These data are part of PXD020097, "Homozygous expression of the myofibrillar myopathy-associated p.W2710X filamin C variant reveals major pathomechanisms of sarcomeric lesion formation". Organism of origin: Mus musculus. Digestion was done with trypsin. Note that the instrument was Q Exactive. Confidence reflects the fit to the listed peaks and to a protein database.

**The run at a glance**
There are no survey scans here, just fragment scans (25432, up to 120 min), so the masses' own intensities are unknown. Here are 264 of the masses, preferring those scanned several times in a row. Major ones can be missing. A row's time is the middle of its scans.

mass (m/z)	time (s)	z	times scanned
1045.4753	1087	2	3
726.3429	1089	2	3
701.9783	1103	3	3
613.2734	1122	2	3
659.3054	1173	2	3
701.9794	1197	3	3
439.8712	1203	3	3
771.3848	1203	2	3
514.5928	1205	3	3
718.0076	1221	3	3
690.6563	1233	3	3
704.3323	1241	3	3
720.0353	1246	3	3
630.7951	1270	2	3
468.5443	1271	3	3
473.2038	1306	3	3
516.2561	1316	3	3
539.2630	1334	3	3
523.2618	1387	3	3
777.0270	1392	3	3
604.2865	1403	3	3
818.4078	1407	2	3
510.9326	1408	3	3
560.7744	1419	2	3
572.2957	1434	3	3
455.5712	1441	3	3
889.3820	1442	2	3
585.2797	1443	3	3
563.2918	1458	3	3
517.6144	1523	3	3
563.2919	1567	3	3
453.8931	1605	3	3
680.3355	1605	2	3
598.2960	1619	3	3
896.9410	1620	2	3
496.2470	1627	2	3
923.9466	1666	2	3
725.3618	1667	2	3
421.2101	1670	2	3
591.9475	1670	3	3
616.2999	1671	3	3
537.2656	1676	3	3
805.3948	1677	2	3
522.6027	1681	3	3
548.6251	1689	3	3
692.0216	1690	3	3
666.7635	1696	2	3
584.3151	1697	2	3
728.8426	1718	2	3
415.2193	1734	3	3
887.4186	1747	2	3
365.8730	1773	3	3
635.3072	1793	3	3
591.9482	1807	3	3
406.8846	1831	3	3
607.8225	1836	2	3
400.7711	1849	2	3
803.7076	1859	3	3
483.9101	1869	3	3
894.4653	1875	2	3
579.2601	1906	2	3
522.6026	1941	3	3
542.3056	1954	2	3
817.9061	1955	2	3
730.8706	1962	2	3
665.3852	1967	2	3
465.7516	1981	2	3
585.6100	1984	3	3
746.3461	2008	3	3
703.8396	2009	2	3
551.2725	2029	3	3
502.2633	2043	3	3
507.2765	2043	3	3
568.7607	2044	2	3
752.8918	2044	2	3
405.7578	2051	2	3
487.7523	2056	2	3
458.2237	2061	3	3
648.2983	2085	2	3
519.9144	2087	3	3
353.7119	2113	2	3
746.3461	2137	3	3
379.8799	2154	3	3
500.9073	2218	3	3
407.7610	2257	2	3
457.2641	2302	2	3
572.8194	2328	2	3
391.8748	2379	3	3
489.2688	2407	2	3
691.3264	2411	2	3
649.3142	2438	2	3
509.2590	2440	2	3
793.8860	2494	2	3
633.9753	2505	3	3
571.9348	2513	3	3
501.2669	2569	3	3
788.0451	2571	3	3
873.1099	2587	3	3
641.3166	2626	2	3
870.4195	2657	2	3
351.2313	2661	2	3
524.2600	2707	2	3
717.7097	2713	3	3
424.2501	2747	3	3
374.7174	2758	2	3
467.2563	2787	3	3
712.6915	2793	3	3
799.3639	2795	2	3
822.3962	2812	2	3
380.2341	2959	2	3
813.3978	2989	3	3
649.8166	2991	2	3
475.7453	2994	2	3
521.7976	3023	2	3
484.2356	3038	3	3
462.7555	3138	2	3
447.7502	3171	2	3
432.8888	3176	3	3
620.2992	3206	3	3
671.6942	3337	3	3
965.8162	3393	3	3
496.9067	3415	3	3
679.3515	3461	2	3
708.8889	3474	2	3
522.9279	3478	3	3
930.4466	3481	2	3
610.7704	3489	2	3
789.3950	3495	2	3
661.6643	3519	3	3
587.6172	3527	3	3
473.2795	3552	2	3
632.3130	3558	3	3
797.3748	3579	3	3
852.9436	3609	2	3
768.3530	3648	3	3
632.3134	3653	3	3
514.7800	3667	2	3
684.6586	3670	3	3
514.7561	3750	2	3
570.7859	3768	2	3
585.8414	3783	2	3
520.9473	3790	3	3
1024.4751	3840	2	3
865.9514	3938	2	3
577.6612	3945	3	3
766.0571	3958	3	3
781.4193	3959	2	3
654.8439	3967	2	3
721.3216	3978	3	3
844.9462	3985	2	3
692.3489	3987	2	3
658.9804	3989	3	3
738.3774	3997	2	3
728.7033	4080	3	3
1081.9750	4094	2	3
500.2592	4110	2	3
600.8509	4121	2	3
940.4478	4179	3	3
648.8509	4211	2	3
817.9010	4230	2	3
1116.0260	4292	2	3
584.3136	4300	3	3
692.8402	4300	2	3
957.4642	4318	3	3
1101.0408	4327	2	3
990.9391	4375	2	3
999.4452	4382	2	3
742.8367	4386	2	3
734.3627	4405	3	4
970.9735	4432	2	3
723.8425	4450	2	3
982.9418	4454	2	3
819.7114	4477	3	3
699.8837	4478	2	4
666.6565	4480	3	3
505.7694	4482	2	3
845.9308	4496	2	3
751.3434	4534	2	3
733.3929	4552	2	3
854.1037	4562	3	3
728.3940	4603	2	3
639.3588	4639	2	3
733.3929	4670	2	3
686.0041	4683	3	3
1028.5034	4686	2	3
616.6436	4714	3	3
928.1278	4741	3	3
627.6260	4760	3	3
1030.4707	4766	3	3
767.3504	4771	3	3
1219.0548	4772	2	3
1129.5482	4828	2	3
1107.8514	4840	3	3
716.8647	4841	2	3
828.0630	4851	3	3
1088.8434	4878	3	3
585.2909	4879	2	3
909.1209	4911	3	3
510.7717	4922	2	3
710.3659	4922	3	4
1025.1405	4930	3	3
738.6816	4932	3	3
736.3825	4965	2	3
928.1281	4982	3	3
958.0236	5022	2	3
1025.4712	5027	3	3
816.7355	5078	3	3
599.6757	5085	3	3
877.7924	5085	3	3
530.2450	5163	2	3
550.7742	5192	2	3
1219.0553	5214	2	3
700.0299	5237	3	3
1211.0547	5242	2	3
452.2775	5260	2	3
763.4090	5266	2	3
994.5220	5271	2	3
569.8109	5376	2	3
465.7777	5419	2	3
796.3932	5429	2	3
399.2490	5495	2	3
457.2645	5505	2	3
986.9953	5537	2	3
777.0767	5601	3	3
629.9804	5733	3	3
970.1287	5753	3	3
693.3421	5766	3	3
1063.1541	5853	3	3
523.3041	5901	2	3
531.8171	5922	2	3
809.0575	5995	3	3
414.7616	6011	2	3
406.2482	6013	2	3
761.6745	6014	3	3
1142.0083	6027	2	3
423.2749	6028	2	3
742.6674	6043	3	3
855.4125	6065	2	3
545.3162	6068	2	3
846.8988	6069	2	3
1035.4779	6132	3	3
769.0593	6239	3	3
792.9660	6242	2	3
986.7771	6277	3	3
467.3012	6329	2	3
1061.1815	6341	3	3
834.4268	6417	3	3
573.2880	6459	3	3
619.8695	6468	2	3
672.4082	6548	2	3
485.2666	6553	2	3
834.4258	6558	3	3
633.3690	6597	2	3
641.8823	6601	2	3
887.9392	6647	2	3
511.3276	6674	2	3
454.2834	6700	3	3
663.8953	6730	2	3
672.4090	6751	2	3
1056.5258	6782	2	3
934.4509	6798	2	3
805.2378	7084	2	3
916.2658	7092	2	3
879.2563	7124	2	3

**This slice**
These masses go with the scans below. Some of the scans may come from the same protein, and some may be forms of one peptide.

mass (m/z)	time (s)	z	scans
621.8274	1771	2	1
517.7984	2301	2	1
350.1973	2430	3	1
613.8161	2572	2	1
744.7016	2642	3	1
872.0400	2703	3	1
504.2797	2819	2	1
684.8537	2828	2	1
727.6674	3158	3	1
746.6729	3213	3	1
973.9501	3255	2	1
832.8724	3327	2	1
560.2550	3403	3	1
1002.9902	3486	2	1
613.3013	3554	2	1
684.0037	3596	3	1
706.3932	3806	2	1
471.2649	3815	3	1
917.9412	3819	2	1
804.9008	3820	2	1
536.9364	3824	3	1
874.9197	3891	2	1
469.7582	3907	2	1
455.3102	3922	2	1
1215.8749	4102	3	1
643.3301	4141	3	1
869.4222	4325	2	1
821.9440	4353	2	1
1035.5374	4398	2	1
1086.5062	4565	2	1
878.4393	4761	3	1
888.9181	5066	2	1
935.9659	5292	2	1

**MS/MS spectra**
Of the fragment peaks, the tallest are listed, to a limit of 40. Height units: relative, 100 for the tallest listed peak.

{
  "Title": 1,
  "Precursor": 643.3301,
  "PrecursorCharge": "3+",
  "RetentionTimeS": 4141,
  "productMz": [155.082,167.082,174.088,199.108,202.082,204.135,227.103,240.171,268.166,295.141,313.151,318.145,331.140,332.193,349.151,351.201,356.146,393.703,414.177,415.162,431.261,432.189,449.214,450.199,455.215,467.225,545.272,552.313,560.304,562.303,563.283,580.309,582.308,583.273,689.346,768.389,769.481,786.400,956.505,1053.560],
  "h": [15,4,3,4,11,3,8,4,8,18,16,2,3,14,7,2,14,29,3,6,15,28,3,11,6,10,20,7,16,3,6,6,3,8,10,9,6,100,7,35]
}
What each peak is: y2 (204.135); y4 (332.193); y5 (431.261); y6 (560.304); y7 (689.346); y8 (786.400); y8 2+ (393.703); y10 (956.505); y11 (1053.560); b2 (202.082); b3 (349.151); b4 (450.199); b5 (563.283); y8-H2O (768.389); y12-H2O 2+ (582.308); b3-H2O (331.140); b4-H2O (432.189); b5-H2O (545.272); a2 (174.088); internal PG (155.082); internal PE-CO (199.108); internal PE (227.103); internal PGI (268.166); internal PSQ-H2O (295.141); internal PSQ (313.151); internal PEE (356.146); internal PEEV (455.215); internal PSQPG (467.225); internal PSQPGI (580.309); internal PEEVGA (583.273)
Proposed sequence: NSFTIPSQPGIPEEVGAGK
Assignment confidence: 99%
Source protein: Titin (Ttn, A2ASS6)

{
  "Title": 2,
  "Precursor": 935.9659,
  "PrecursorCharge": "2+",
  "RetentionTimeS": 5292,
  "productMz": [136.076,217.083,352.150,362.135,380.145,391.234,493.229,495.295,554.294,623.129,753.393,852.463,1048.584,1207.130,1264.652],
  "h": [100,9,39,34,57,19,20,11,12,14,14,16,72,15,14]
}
What each peak is: y3 (391.234); y4 (554.294); y6 (753.393); y7 (852.463); y9 (1048.584); y11 (1264.652); b2 (217.083); b3 (380.145); b4 (493.229); b3-H2O (362.135); a3 (352.150); internal PVVAQ (495.295); immonium Y (136.076)
Proposed sequence: (+27.99)-STYLNSEPVVAQYPFK
Assignment confidence: 85%
Source protein: Titin (Ttn, A2ASS6)

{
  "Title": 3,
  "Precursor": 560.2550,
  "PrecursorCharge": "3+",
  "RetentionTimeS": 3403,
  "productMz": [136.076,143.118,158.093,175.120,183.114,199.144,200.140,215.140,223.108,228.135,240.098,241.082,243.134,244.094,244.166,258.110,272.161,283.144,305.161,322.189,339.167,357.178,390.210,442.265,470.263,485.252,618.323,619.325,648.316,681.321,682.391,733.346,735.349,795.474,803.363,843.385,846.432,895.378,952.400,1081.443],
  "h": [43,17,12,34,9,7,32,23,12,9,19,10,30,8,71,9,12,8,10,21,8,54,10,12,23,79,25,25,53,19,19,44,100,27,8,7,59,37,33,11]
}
What each peak is: none
Proposed sequence: not identified

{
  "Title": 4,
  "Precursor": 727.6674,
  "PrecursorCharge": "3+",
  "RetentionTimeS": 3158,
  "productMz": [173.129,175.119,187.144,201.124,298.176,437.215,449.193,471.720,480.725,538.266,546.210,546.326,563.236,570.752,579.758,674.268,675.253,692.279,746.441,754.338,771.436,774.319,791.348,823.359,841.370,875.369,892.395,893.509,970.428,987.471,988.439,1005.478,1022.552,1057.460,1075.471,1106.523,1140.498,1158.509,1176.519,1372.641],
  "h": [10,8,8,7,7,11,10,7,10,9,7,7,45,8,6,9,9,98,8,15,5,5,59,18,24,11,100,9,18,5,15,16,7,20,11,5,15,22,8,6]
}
What each peak is: y1 (175.119); y3 (449.193); y4 (563.236); y5 (692.279); y6 (791.348); y7 (892.395); y8 (1005.478); y9 (1106.523); b4 (437.215); b5 (538.266); b7 (754.338); b8 (841.370); b9 (988.439); b10 (1075.471); b11 (1176.519); y4-NH3 (546.210); y5-H2O (674.268); y5-NH3 (675.253); y6-NH3 (774.319); y7-NH3 (875.369); y8-H2O (987.471); b8-H2O (823.359); b9-H2O (970.428); b10-H2O (1057.460); b11-H2O (1158.509); b11-H2O 2+ (579.758); b13-H2O (1372.641); internal TV-CO (173.129); internal TV (201.124)
Proposed sequence: ADIHTTDSFSTLTVENC(+57.02)NR
Assignment confidence: 99%
Source protein: Titin (Ttn, A2ASS6)
Probably mixed in: ADSC(+57.02)EFTVTGLQK, 2+, precursor 728.34. Ions: y5 (546.326); y7 (746.441); y8 (893.509); y9 (1022.552)

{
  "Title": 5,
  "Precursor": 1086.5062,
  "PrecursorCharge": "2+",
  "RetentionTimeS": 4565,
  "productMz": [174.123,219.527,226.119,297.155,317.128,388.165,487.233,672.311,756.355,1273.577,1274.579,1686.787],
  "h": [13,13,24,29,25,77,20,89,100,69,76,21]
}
What each peak is: y6 (756.355); y11 (1273.577); b2 (317.128); b3 (388.165); b4 (487.233); b6 (672.311); y11 M+1 (1274.579)
Proposed sequence: (+57.02)-VC(+57.02)AVNAAGVGPFSEPSDFYK
Assignment confidence: 40%
Source protein: Titin (Ttn, A2ASS6), if the peptide is right

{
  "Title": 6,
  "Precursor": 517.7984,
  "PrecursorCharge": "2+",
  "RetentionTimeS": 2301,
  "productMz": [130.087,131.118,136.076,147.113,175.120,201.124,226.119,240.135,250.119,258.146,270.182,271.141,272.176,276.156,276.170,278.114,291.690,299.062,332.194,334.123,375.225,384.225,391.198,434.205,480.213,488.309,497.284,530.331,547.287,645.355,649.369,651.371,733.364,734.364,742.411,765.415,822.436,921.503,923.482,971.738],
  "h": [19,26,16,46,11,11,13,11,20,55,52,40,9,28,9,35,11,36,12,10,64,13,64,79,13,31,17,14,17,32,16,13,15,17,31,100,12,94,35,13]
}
What each peak is: y1 (147.113); y2 (276.156); y3 (375.225); y4 (488.309); y5 (651.371); y6 (765.415); y7 (921.503); b2 (270.182); b3 (384.225); b4 (547.287); y1-NH3 (130.087); y2-H2O (258.146); b6-NH3 (742.411); internal NY-CO (250.119); internal K(+27.99)N (271.141); internal NY (278.114); internal NYI (391.198); internal K(+27.99)NY (434.205); immonium Y (136.076)
Proposed sequence: IK(+27.99)NYIVEK
Assignment confidence: 85%
Runners-up: (+27.99)-IKNYIVEK - 5%
Source protein: Titin (Ttn, A2ASS6)

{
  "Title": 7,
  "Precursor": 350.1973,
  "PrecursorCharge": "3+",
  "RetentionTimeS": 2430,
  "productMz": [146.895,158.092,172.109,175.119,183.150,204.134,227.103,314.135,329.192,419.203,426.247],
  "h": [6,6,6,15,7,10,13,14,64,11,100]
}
What each peak is: y1 (175.119); y3 (329.192); y4 (426.247); y1-NH3 (158.092); internal EP (227.103); internal SEP (314.135)
Proposed sequence: VSEPPLPPGR
Assignment confidence: 90%
Source protein: Titin (Ttn, A2ASS6)

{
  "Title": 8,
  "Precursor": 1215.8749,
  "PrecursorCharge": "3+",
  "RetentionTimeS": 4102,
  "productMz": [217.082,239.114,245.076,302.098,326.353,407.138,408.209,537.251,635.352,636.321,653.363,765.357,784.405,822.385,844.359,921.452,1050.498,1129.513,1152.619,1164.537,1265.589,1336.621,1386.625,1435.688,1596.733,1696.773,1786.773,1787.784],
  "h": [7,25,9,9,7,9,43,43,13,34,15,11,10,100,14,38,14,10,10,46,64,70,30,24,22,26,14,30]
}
What each peak is: y4 (408.209); y5 (537.251); y6 (636.321); y7 (765.357); y8 (822.385); y9 (921.452); y10 (1050.498); y11 (1164.537); y12 (1265.589); y13 (1336.621); y14 (1435.688); y16 (1696.773); b2 (239.114); b6 (653.363); b7 (784.405); b10 (1129.513); b12 (1386.625); b15 2+ (844.359); b16 (1786.773); b6-H2O (635.352); internal TD (217.082); internal DE (245.076); internal DEG (302.098)
Proposed sequence: THTLTVMTDEQEDEGVYTC(+57.02)VATNEVGEVESSSK
Assignment confidence: 99%
Source protein: Titin (Ttn, A2ASS6)

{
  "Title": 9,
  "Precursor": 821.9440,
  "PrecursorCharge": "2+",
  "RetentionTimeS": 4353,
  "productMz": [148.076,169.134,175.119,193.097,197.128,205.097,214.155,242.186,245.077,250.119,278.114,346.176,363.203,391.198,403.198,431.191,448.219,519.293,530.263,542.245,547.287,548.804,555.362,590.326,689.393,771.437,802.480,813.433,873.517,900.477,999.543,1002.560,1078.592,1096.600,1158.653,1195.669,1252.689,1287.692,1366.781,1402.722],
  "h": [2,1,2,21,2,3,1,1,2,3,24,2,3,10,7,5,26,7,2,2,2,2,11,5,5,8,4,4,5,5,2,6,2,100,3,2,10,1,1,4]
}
What each peak is: y1 (175.119); y5 (555.362); y7 (771.437); y8 (900.477); y9 (999.543); y10 (1096.600); y10 2+ (548.804); y11 (1195.669); y12 (1252.689); b2 (278.114); b3 (391.198); b4 (448.219); b5 (547.287); y10-H2O (1078.592); a1 (193.097); a2 (250.119); a3 (363.203); a5 (519.293); p-NH3 2+ (813.433); internal VP-CO (169.134); internal VP (197.128); internal PVESE (542.245)
Proposed sequence: (+57.02)-YGLGVPVESEPIVAR
Assignment confidence: 65%
Source protein: Titin (Ttn, A2ASS6), if the peptide is right

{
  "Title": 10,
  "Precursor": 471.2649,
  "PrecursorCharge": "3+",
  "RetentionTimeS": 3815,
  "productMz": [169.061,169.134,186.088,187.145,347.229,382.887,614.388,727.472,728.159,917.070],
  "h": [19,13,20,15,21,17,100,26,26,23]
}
What each peak is: y3 (347.229); y6 (614.388); y7 (727.472); b2 (186.088); b2-NH3 (169.061)
Proposed sequence: GQSDPVTIGPLTVK
Assignment confidence: 90%
Source protein: Titin (Ttn, A2ASS6)

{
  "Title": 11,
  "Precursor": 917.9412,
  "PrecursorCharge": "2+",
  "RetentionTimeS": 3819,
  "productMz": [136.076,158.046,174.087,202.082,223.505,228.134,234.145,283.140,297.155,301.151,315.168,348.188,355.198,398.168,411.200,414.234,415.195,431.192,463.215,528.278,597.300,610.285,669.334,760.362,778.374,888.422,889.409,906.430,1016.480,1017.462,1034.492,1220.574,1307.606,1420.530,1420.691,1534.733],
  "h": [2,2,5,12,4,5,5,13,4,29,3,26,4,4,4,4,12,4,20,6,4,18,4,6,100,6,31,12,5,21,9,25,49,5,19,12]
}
What each peak is: y2 (234.145); y4 (348.188); y5 (463.215); y6 (610.285); y8 (778.374); y9 (906.430); y10 (1034.492); y11 (1220.574); y12 (1307.606); y13 (1420.691); y14 (1534.733); b2 (202.082); b3 (301.151); b4 (415.195); b5 (528.278); y8-H2O (760.362); y9-H2O (888.422); y9-NH3 (889.409); y10-H2O (1016.480); y10-NH3 (1017.462); b3-H2O (283.140); b4-NH3 (398.168); b6-H2O (597.300); a2 (174.087); internal NL (228.134); internal QPA (297.155); internal NLS (315.168); internal SVNL (414.234); internal PAFD (431.192)
Proposed sequence: NSVNLSWQQPAFDGGSK
Assignment confidence: 99%
Source protein: Titin (Ttn, A2ASS6)

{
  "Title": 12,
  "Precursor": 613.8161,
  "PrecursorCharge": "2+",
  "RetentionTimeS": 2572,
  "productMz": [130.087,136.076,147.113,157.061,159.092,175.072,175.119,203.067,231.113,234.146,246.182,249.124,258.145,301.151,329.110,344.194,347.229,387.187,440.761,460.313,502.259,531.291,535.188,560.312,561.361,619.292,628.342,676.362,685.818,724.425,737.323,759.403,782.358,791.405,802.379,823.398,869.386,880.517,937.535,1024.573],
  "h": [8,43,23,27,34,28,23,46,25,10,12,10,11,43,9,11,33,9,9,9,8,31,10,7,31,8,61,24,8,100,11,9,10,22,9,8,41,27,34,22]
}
What each peak is: y1 (147.113); y2 (246.182); y3 (347.229); y4 (460.313); y5 (561.361); y6 (724.425); y7 (880.517); y7 2+ (440.761); y8 (937.535); y9 (1024.573); b2 (203.067); y1-NH3 (130.087); b4-H2O (329.110); a2 (175.072); internal SGK(+27.99) (301.151); immonium Y (136.076)
Proposed sequence: SDSGK(+27.99)YTLTVK
Assignment confidence: 90%
Source protein: Titin (Ttn, A2ASS6)

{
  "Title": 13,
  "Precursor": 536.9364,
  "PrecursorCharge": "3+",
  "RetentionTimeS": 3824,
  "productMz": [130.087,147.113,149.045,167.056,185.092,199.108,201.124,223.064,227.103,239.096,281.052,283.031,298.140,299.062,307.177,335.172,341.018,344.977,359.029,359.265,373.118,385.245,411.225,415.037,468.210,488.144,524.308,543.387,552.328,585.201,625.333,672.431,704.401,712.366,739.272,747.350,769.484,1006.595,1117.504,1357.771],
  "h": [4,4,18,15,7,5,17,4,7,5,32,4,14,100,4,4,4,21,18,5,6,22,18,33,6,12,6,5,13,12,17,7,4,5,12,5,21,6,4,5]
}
What each peak is: y1 (147.113); y3 (359.265); y5 (543.387); y6 (672.431); y7 (769.484); y7 2+ (385.245); b3 (373.118); b4 (488.144); b5 (585.201); b7 (739.272); y1-NH3 (130.087); y10-H2O (1006.595); y11-H2O 2+ (552.328); a2 (185.092); internal PEA (298.140); internal PEAI (411.225); internal PEAII (524.308)
Proposed sequence: DPC(+57.02)DPPGTPEAIIVK
Assignment confidence: 99%
Source protein: Titin (Ttn, A2ASS6)

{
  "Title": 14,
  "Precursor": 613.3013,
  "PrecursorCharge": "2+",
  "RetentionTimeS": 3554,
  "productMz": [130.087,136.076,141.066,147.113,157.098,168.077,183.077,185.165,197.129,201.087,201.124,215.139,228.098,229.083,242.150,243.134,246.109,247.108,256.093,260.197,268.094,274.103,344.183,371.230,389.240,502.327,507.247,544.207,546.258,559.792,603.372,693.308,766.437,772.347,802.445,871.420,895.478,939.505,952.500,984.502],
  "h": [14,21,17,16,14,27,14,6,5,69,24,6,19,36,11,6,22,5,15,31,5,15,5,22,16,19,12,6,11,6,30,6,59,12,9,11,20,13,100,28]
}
What each peak is: y1 (147.113); y2 (260.197); y3 (389.240); y4 (502.327); y5 (603.372); y6 (766.437); y7 (895.478); y8 (952.500); b2 (274.103); y1-NH3 (130.087); y3-H2O (371.230); b2-H2O (256.093); a2 (246.109); internal TL-H2O (197.129); internal TL (215.139); internal LE (243.134); internal TLE (344.183); internal EYTL (507.247); immonium Y (136.076)
Proposed sequence: (+57.02)-DTGEYTLELK
Assignment confidence: 70%
Source protein: Titin (Ttn, A2ASS6), if the peptide is right

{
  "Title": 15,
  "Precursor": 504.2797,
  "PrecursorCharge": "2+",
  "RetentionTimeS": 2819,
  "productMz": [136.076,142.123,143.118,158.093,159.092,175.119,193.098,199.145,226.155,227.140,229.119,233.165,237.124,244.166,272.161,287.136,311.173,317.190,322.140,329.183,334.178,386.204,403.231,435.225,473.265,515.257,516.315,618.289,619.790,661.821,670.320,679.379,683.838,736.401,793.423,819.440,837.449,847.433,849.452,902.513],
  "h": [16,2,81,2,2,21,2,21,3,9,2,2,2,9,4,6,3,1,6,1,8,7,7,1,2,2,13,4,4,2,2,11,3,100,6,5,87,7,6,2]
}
What each peak is: y1 (175.119); y3 (403.231); y4 (516.315); y5 (679.379); y6 (793.423); b3 (329.183); y1-NH3 (158.093); y2-NH3 (287.136); y3-NH3 (386.204); b3-H2O (311.173); immonium Y (136.076)
Proposed sequence: ITNYIVER
Assignment confidence: 99%
Source protein: Titin (Ttn, A2ASS6)

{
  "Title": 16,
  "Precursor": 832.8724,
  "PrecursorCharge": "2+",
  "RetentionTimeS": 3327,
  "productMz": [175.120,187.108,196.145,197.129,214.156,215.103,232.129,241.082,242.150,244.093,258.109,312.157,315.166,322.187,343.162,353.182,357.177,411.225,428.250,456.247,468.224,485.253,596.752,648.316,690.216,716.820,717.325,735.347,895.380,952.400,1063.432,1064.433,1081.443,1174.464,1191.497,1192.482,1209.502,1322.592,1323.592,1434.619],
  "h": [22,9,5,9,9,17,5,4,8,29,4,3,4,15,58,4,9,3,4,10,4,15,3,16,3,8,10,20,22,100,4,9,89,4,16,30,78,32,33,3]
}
What each peak is: y1 (175.120); y2 (322.187); y3 (485.253); y4 (648.316); y5 (735.347); y6 (895.380); y7 (952.400); y8 (1081.443); y9 (1209.502); y10 (1322.592); b2 (215.103); b3 (343.162); b4 (456.247); y3-NH3 (468.224); y8-H2O (1063.432); y9-H2O (1191.497); y9-NH3 (1192.482); y11-H2O 2+ (716.820); a2 (187.108); a3 (315.166); a4 (428.250); internal QL-CO (214.156); internal QL (242.150); internal DQ (244.093); internal QE (258.109); internal DQL (357.177); y11-H2O 2+ M+1 (717.325); y10 M+1 (1323.592)
Proposed sequence: VDQLQEGC(+57.02)SYYFR
Assignment confidence: 99%
Source protein: Titin (Ttn, A2ASS6)

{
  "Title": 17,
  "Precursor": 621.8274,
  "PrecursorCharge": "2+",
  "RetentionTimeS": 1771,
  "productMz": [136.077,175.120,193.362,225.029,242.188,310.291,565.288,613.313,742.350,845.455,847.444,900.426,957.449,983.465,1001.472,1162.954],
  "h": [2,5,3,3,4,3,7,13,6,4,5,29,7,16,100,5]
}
What each peak is: y1 (175.120); y4 (613.313); y5 (742.350); y7 (900.426); y8 (1001.472); y9 2+ (565.288); b2 (242.188); y8-H2O (983.465); immonium Y (136.077)
Proposed sequence: LKTGTEYQFR
Assignment confidence: 99%
Source protein: Titin (Ttn, A2ASS6)

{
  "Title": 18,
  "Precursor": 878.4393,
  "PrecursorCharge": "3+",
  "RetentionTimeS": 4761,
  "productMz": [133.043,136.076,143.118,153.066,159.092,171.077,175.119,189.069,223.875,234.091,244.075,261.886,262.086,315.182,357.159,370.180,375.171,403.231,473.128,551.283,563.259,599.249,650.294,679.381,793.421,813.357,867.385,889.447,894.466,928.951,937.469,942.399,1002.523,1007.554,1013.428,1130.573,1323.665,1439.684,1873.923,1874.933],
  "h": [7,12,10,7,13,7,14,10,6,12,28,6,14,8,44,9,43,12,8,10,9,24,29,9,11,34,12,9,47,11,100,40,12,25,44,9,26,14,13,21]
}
Compared with scan 15, this peptide measures about 1625.75 Da heavier. The peaks in common include that scan's y1, y3, y5 and y6.
What each peak is: y1 (175.119); y3 (403.231); y5 (679.381); y6 (793.421); y7 (894.466); y8 (1007.554); y12 (1323.665); y17 (1873.923); y17 2+ (937.469); b2 (262.086); b3 (375.171); y17-NH3 2+ (928.951); b2-H2O (244.075); b3-H2O (357.159); a1 (133.043); a2 (234.091); internal WK (315.182); internal PPLQD (551.283); immonium Y (136.076); immonium W (159.092); y17 M+1 (1874.933)
Proposed sequence: C(+57.02)TLAWKPPLQDGGSDITNYIVER
Assignment confidence: 90%
Source protein: Titin (Ttn, A2ASS6)
Probably mixed in: C(+57.02)LLNDEAEYSC(+57.02)EVR, 2+, precursor 879.38. Ions: y4 (563.259); y5 (650.294); y6 (813.357); y7 (942.399)

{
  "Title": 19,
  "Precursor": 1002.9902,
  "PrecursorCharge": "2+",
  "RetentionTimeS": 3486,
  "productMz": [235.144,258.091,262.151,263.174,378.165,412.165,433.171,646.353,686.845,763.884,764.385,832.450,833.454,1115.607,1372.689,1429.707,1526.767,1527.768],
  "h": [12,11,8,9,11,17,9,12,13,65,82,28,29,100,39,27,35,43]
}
What each peak is: y2 (262.151); y5 (646.353); y7 (832.450); y10 (1115.607); y12 (1372.689); y12 2+ (686.845); y13 (1429.707); y14 (1526.767); y14 2+ (763.884); b3 (378.165); a2 (235.144); internal PC(+57.02) (258.091); internal PGPC(+57.02) (412.165); y14 2+ M+1 (764.385); y7 M+1 (833.454); y14 M+1 (1527.768)
Proposed sequence: VYDTPGPC(+57.02)PSVSVK(+27.99)EVSR
Assignment confidence: 40%
Source protein: Titin (Ttn, A2ASS6), if the peptide is right

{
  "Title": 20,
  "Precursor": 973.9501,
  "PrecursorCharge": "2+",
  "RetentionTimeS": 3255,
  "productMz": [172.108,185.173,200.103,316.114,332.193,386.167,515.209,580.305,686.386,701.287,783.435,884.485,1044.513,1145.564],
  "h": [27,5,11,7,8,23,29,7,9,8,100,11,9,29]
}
What each peak is: y3 (332.193); y7 (686.386); y8 (783.435); y9 (884.485); y10 (1044.513); y11 (1145.564); b2 (200.103); b4 (386.167); b5 (515.209); b6 (701.287); a2 (172.108); internal ADE (316.114); internal PPSGLQ (580.305)
Proposed sequence: (+57.02)-AAADEWTTC(+57.02)TPPSGLQGK
Assignment confidence: 75%
Source protein: Titin (Ttn, A2ASS6), if the peptide is right

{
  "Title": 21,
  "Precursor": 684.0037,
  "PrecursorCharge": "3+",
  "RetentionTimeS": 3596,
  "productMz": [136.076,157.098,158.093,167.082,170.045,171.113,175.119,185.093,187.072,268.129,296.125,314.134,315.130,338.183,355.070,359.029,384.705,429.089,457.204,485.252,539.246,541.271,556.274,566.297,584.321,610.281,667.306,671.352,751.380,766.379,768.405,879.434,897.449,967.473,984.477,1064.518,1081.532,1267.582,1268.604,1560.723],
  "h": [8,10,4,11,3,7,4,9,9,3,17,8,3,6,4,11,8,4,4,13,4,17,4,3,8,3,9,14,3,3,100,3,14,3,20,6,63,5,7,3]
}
What each peak is: y1 (175.119); y2 (338.183); y3 (485.252); y4 (584.321); y5 (671.352); y6 (768.405); y6 2+ (384.705); y7 (897.449); y8 (984.477); y9 (1081.532); y9 2+ (541.271); b2 (171.113); b6 (556.274); y1-NH3 (158.093); y6-NH3 (751.380); y7-H2O (879.434); b6-NH3 (539.246); b7-NH3 (610.281); b8-NH3 (667.306); b9-NH3 (766.379); internal GV (157.098); internal PS-H2O (167.082); internal PS (185.093); internal GE (187.072); internal EPS-H2O (296.125); internal EPS (314.134); internal AEN (315.130); immonium Y (136.076)
Proposed sequence: VAAENAAGVGEPSEPSVFYR
Assignment confidence: 99%
Source protein: Titin (Ttn, A2ASS6)

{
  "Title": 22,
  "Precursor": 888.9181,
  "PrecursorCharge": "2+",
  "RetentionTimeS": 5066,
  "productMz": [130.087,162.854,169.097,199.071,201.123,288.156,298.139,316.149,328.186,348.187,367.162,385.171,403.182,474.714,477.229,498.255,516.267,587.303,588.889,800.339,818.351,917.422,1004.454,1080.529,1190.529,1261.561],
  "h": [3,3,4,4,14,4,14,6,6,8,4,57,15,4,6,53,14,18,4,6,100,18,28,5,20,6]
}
What each peak is: y4 (348.187); y5 (477.229); y8 (818.351); y9 (917.422); y10 (1004.454); y11 (1190.529); y12 (1261.561); b3 (316.149); b4 (403.182); b5 (516.267); b6 (587.303); y1-NH3 (130.087); y8-H2O (800.339); b2-H2O (199.071); b3-H2O (298.139); b4-H2O (385.171); b5-H2O (498.255); a3 (288.156); internal SL (201.123)
Proposed sequence: (+27.99)-TSVSLAWSVPEDEGGSK
Assignment confidence: 90%
Source protein: Titin (Ttn, A2ASS6)

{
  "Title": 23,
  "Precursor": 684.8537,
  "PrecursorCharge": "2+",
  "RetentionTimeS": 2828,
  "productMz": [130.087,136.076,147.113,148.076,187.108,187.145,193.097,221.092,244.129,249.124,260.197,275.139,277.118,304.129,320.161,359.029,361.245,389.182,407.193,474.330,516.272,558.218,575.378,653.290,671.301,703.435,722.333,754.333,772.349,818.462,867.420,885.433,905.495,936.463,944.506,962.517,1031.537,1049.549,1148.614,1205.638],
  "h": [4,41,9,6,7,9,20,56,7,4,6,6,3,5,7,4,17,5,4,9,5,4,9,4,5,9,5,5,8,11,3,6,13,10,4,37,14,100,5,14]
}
What each peak is: y1 (147.113); y2 (260.197); y3 (361.245); y4 (474.330); y5 (575.378); y6 (703.435); y7 (818.462); y8 (905.495); y9 (962.517); y10 (1049.549); y11 (1148.614); y12 (1205.638); b2 (221.092); b3 (320.161); b4 (407.193); y1-NH3 (130.087); y9-H2O (944.506); y10-H2O (1031.537); y10-H2O 2+ (516.272); b4-H2O (389.182); a2 (193.097); internal VS (187.108); internal GVS (244.129); immonium Y (136.076)
Proposed sequence: YGVSGSDQTLTIK
Assignment confidence: 99%
Source protein: Titin (Ttn, A2ASS6)

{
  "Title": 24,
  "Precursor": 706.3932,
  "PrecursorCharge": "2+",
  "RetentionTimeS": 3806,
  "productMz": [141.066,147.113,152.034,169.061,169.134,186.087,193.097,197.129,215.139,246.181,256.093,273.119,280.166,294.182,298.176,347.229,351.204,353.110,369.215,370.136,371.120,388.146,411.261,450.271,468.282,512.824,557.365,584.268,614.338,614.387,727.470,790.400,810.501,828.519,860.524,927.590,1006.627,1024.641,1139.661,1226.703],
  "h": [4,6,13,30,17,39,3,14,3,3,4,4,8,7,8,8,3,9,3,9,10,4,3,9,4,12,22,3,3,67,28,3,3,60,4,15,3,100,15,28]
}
The same neutral mass as scan 10, at another charge and at about the same time. Shared peaks include that scan's b2, y3, y6 and y7.
What each peak is: y1 (147.113); y2 (246.181); y3 (347.229); y5 (557.365); y6 (614.387); y7 (727.470); y8 (828.519); y9 (927.590); y10 (1024.641); y10 2+ (512.824); y11 (1139.661); y12 (1226.703); b2 (186.087); b3 (273.119); b4 (388.146); b6 (584.268); y8-H2O (810.501); y10-H2O (1006.627); b2-NH3 (169.061); b3-NH3 (256.093); b4-H2O (370.136); b4-NH3 (371.120); internal PV-CO (169.134); internal PV (197.129); internal TI (215.139); internal PVT-H2O (280.166); internal PVT (298.176); internal TIGP (369.215); internal PVTI (411.261); internal PVTIG (468.282)
Proposed sequence: GQSDPVTIGPLTVK
Assignment confidence: 99%
Source protein: Titin (Ttn, A2ASS6)

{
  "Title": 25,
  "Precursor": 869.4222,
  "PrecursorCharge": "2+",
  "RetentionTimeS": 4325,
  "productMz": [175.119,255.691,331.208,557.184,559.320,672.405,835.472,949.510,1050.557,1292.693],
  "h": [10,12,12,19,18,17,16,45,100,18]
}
What each peak is: y1 (175.119); y2 (331.208); y4 (559.320); y5 (672.405); y6 (835.472); y7 (949.510); y8 (1050.557); y10 (1292.693); b6-H2O (557.184)
Proposed sequence: DDGGTEITNYIVEK(+27.99)R
Assignment confidence: 90%
Source protein: Titin (Ttn, A2ASS6)

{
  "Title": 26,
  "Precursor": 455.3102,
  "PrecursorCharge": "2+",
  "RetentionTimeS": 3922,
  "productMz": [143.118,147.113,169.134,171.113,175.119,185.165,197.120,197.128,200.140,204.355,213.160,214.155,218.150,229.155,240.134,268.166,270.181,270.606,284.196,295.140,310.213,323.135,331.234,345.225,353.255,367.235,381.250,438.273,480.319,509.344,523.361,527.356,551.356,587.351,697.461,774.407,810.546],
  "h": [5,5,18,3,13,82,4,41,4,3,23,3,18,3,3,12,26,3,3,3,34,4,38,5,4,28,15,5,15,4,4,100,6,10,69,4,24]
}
What each peak is: y1 (147.113); y2 (218.150); y3 (331.234); y5 (527.356); y7 (697.461); y8 (810.546); b2 (213.160); b3 (270.181); b5 (480.319); y2-H2O (200.140); a2 (185.165); internal LG-CO (143.118); internal PV-CO (169.134); internal LG (171.113); internal PV (197.128); internal GIP (268.166); internal LGI (284.196); internal IPV (310.213); internal GIPV (367.235); internal LGIP (381.250)
Proposed sequence: VLGIPVIAK
Assignment confidence: 99%
Source protein: Titin (Ttn, A2ASS6)

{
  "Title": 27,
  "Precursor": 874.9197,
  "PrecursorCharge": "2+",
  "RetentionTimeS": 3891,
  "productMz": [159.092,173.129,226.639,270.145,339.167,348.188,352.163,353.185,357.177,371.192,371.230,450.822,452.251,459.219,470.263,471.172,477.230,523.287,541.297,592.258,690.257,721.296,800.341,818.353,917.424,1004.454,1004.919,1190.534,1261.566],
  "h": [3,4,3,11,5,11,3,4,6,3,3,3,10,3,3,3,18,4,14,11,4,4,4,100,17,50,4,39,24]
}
Compared with scan 22, this peptide measures about 28.00 Da lighter. Shared peaks include scan 22's y4, y5, y8, y9, y10, y11 and y12.
What each peak is: y4 (348.188); y5 (477.230); y6 (592.258); y7 (721.296); y8 (818.353); y9 (917.424); y9 2+ (459.219); y10 (1004.454); y11 (1190.534); y12 (1261.566); y8-H2O (800.341); b3-H2O (270.145); b4-H2O (357.177); b5-H2O (470.263); b6-H2O (541.297); internal VSLA (371.230); internal PEDE (471.172); immonium W (159.092)
Proposed sequence: TSVSLAWSVPEDEGGSK
Assignment confidence: 99%
Source protein: Titin (Ttn, A2ASS6)

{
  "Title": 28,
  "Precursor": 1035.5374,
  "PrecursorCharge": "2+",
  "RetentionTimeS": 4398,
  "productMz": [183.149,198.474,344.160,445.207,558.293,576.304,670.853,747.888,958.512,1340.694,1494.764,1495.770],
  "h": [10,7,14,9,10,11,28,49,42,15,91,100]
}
What each peak is: y8 (958.512); y12 (1340.694); y12 2+ (670.853); y14 2+ (747.888); b5 (576.304); b14 (1494.764); b5-H2O (558.293); a2 (183.149); b14 M+1 (1495.770)
Proposed sequence: LPYTTPGPPSTPWVSNVTR
Assignment confidence: 60%
Source protein: Titin (Ttn, A2ASS6), if the peptide is right

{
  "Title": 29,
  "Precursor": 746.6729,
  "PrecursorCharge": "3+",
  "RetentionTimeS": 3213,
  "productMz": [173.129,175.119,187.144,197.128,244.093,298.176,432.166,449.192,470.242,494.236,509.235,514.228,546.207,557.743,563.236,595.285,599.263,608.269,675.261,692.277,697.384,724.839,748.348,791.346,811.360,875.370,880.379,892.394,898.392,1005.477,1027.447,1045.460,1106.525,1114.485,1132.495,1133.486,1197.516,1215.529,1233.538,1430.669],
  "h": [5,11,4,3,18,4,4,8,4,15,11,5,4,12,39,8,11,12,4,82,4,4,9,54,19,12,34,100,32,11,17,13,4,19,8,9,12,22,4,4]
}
Compared with scan 4, this peptide measures about 57.02 Da heavier. Shared peaks include that scan's y1, y3, y4, y5, y6, y7, y8 and y9. Moved by the same mass: that scan's b4 to 494.236, b5 to 595.285, b7 to 811.360, b8 to 898.392, b9 to 1045.460.
What each peak is: y1 (175.119); y3 (449.192); y4 (563.236); y5 (692.277); y6 (791.346); y7 (892.394); y8 (1005.477); y9 (1106.525); b2 (244.093); b4 (494.236); b5 (595.285); b7 (811.360); b8 (898.392); b9 (1045.460); b10 (1132.495); b11 (1233.538); y3-NH3 (432.166); y4-NH3 (546.207); y7-NH3 (875.370); b8-H2O (880.379); b9-H2O (1027.447); b9-H2O 2+ (514.228); b10-H2O (1114.485); b10-H2O 2+ (557.743); b11-H2O (1215.529); b11-H2O 2+ (608.269)
Proposed sequence: (+57.02)-ADIHTTDSFSTLTVENC(+57.02)NR
Assignment confidence: 65%
Source protein: Titin (Ttn, A2ASS6), if the peptide is right

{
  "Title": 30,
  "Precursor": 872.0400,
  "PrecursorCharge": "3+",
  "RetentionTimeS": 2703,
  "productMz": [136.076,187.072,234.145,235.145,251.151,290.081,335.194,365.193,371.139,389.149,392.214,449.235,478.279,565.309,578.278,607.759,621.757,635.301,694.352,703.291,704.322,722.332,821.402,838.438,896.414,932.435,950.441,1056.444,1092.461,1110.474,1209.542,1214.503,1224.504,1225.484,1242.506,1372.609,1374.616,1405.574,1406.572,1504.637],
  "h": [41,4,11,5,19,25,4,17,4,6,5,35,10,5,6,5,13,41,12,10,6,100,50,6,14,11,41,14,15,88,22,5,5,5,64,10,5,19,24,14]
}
What each peak is: y2 (234.145); y3 (335.194); y4 (392.214); y5 (449.235); y6 (578.278); y7 (635.301); y8 (722.332); y9 (821.402); y10 (950.441); y11 (1110.474); y12 (1209.542); y13 (1372.609); b2 (251.151); b3 (365.193); b4 (478.279); b5 (565.309); b6 (694.352); b8 (896.414); b9 (1056.444); b11 (1242.506); b11 2+ (621.757); b12 (1405.574); b12 2+ (703.291); b13 (1504.637); y8-H2O (704.322); y10-H2O (932.435); y11-H2O (1092.461); b11-H2O (1224.504); b11-NH3 (1225.484); internal GE (187.072); internal C(+57.02)E (290.081); internal VC(+57.02)E-H2O (371.139); internal VC(+57.02)E (389.149); immonium Y (136.076); b12 M+1 (1406.572)
Proposed sequence: IHNLSESDC(+57.02)GEYVC(+57.02)EVSGEGGTSK
Assignment confidence: 99%
Source protein: Titin (Ttn, A2ASS6)

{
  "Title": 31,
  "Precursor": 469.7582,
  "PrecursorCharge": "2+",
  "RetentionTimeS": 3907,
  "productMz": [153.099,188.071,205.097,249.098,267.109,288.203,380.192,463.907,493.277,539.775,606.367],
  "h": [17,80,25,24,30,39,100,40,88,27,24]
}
What each peak is: y1 (205.097); b2 (267.109); b3 (380.192); b4 (493.277); b5 (606.367); b2-H2O (249.098)
Proposed sequence: EHIIIQW
Assignment confidence: 99%
Source protein: Titin (Ttn, A2ASS6)

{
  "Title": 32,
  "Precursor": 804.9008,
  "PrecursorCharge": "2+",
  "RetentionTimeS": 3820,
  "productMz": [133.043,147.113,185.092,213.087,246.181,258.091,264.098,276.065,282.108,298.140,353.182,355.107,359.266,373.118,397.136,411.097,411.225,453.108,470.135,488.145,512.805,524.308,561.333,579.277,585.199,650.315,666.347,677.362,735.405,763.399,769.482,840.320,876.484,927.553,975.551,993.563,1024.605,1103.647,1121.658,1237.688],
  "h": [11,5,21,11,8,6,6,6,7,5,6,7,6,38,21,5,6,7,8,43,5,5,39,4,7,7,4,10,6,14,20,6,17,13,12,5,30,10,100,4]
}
The same neutral mass as scan 13, at another charge and at about the same time. The peaks in common include scan 13's b3, b4, b5, y1, y3 and y7.
What each peak is: y1 (147.113); y2 (246.181); y3 (359.266); y7 (769.482); y9 (927.553); y10 (1024.605); y10 2+ (512.805); y11 (1121.658); y11 2+ (561.333); b2 (213.087); b3 (373.118); b4 (488.145); b5 (585.199); b8 (840.320); y11-H2O (1103.647); b3-H2O (355.107); b4-H2O (470.135); a2 (185.092); internal PC(+57.02) (258.091); internal C(+57.02)D (276.065); internal PEA (298.140); internal PPGT (353.182); internal PEAI (411.225); internal PEAII (524.308); internal PPGTPE (579.277); immonium C(cam) (133.043)
Proposed sequence: DPC(+57.02)DPPGTPEAIIVK
Assignment confidence: 99%
Source protein: Titin (Ttn, A2ASS6)

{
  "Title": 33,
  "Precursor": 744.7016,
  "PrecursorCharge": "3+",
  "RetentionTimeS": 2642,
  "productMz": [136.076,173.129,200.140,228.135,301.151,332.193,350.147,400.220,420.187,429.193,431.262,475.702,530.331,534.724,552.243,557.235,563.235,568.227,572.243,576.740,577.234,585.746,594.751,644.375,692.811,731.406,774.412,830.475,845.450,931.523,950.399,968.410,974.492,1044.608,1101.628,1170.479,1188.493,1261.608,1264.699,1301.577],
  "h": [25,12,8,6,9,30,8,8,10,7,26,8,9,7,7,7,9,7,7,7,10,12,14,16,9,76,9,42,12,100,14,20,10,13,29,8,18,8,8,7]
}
What each peak is: y3 (332.193); y4 (431.262); y5 (530.331); y6 (644.375); y7 (731.406); y8 (830.475); y9 (931.523); y10 (1044.608); y11 (1101.628); y12 (1264.699); b9 (968.410); b11 (1188.493); b11 2+ (594.751); b12 (1301.577); b3-H2O (350.147); b9-H2O (950.399); b9-H2O 2+ (475.702); b10-H2O 2+ (557.235); b11-H2O (1170.479); b11-H2O 2+ (585.746); b13-H2O 2+ (692.811); internal VSN (301.151); internal VSNV (400.220); immonium Y (136.076)
Proposed sequence: ETHKDDGGQYGITVSNVVGQK
Assignment confidence: 99%
Source protein: Titin (Ttn, A2ASS6)

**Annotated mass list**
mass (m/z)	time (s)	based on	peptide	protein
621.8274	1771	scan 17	LKTGTEYQFR	Ttn
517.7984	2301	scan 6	IK(+27.99)NYIVEK (site uncertain)	Ttn
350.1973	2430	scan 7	VSEPPLPPGR	Ttn
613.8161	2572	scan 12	SDSGK(+27.99)YTLTVK	Ttn
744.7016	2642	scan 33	ETHKDDGGQYGITVSNVVGQK	Ttn
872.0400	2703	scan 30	IHNLSESDC(+57.02)GEYVC(+57.02)EVSGEGGTSK	Ttn
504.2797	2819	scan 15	ITNYIVER	Ttn
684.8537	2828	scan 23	YGVSGSDQTLTIK	Ttn
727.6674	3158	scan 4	ADIHTTDSFSTLTVENC(+57.02)NR	Ttn
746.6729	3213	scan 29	(+57.02)-ADIHTTDSFSTLTVENC(+57.02)NR (uncertain)	Ttn, if the peptide is right
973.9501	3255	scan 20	(+57.02)-AAADEWTTC(+57.02)TPPSGLQGK (uncertain)	Ttn, if the peptide is right
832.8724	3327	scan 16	VDQLQEGC(+57.02)SYYFR	Ttn
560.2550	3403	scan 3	unknown	-
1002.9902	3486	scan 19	VYDTPGPC(+57.02)PSVSVK(+27.99)EVSR (only a guess)	Ttn, if the peptide is right
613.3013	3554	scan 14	(+57.02)-DTGEYTLELK (uncertain)	Ttn, if the peptide is right
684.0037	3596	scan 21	VAAENAAGVGEPSEPSVFYR	Ttn
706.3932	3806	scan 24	GQSDPVTIGPLTVK	Ttn
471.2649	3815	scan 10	GQSDPVTIGPLTVK	Ttn
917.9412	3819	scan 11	NSVNLSWQQPAFDGGSK	Ttn
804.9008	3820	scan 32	DPC(+57.02)DPPGTPEAIIVK	Ttn
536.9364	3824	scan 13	DPC(+57.02)DPPGTPEAIIVK	Ttn
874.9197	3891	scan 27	TSVSLAWSVPEDEGGSK	Ttn
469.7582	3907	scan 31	EHIIIQW	Ttn
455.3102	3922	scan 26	VLGIPVIAK	Ttn
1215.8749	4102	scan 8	THTLTVMTDEQEDEGVYTC(+57.02)VATNEVGEVESSSK	Ttn
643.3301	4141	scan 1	NSFTIPSQPGIPEEVGAGK	Ttn
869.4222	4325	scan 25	DDGGTEITNYIVEK(+27.99)R	Ttn
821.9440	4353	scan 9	(+57.02)-YGLGVPVESEPIVAR (uncertain)	Ttn, if the peptide is right
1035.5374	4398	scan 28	LPYTTPGPPSTPWVSNVTR (uncertain)	Ttn, if the peptide is right
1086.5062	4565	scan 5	(+57.02)-VC(+57.02)AVNAAGVGPFSEPSDFYK (only a guess)	Ttn, if the peptide is right
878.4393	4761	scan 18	C(+57.02)TLAWKPPLQDGGSDITNYIVER	Ttn
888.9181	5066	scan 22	(+27.99)-TSVSLAWSVPEDEGGSK	Ttn
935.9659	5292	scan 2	(+27.99)-STYLNSEPVVAQYPFK	Ttn

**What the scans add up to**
- Scans 1, 2, 4, 6, 7, 8, 10, 11, 12, 13, 15, 16, 17, 18, 21, 22, 23, 24, 25, 26, 27, 30, 31, 32 and 33: 22 peptides of Titin (Ttn, A2ASS6). These scans cover residues 23772-23779, 23801-23813, 24113-24128, 24443-24465, 25080-25100, 25176-25185, 25308-25322, 26087-26095, 26765-26784, 27081-27090, 28571-28587, 29331-29344, 30191-30209, 30556-30570, 30902-30912, 31024-31049, 31836-31852, 32376-32408, 34567-34590 and 34874-34886 of its 35213 residues. Scans 5, 9, 14, 19, 20, 28 and 29 may belong here too.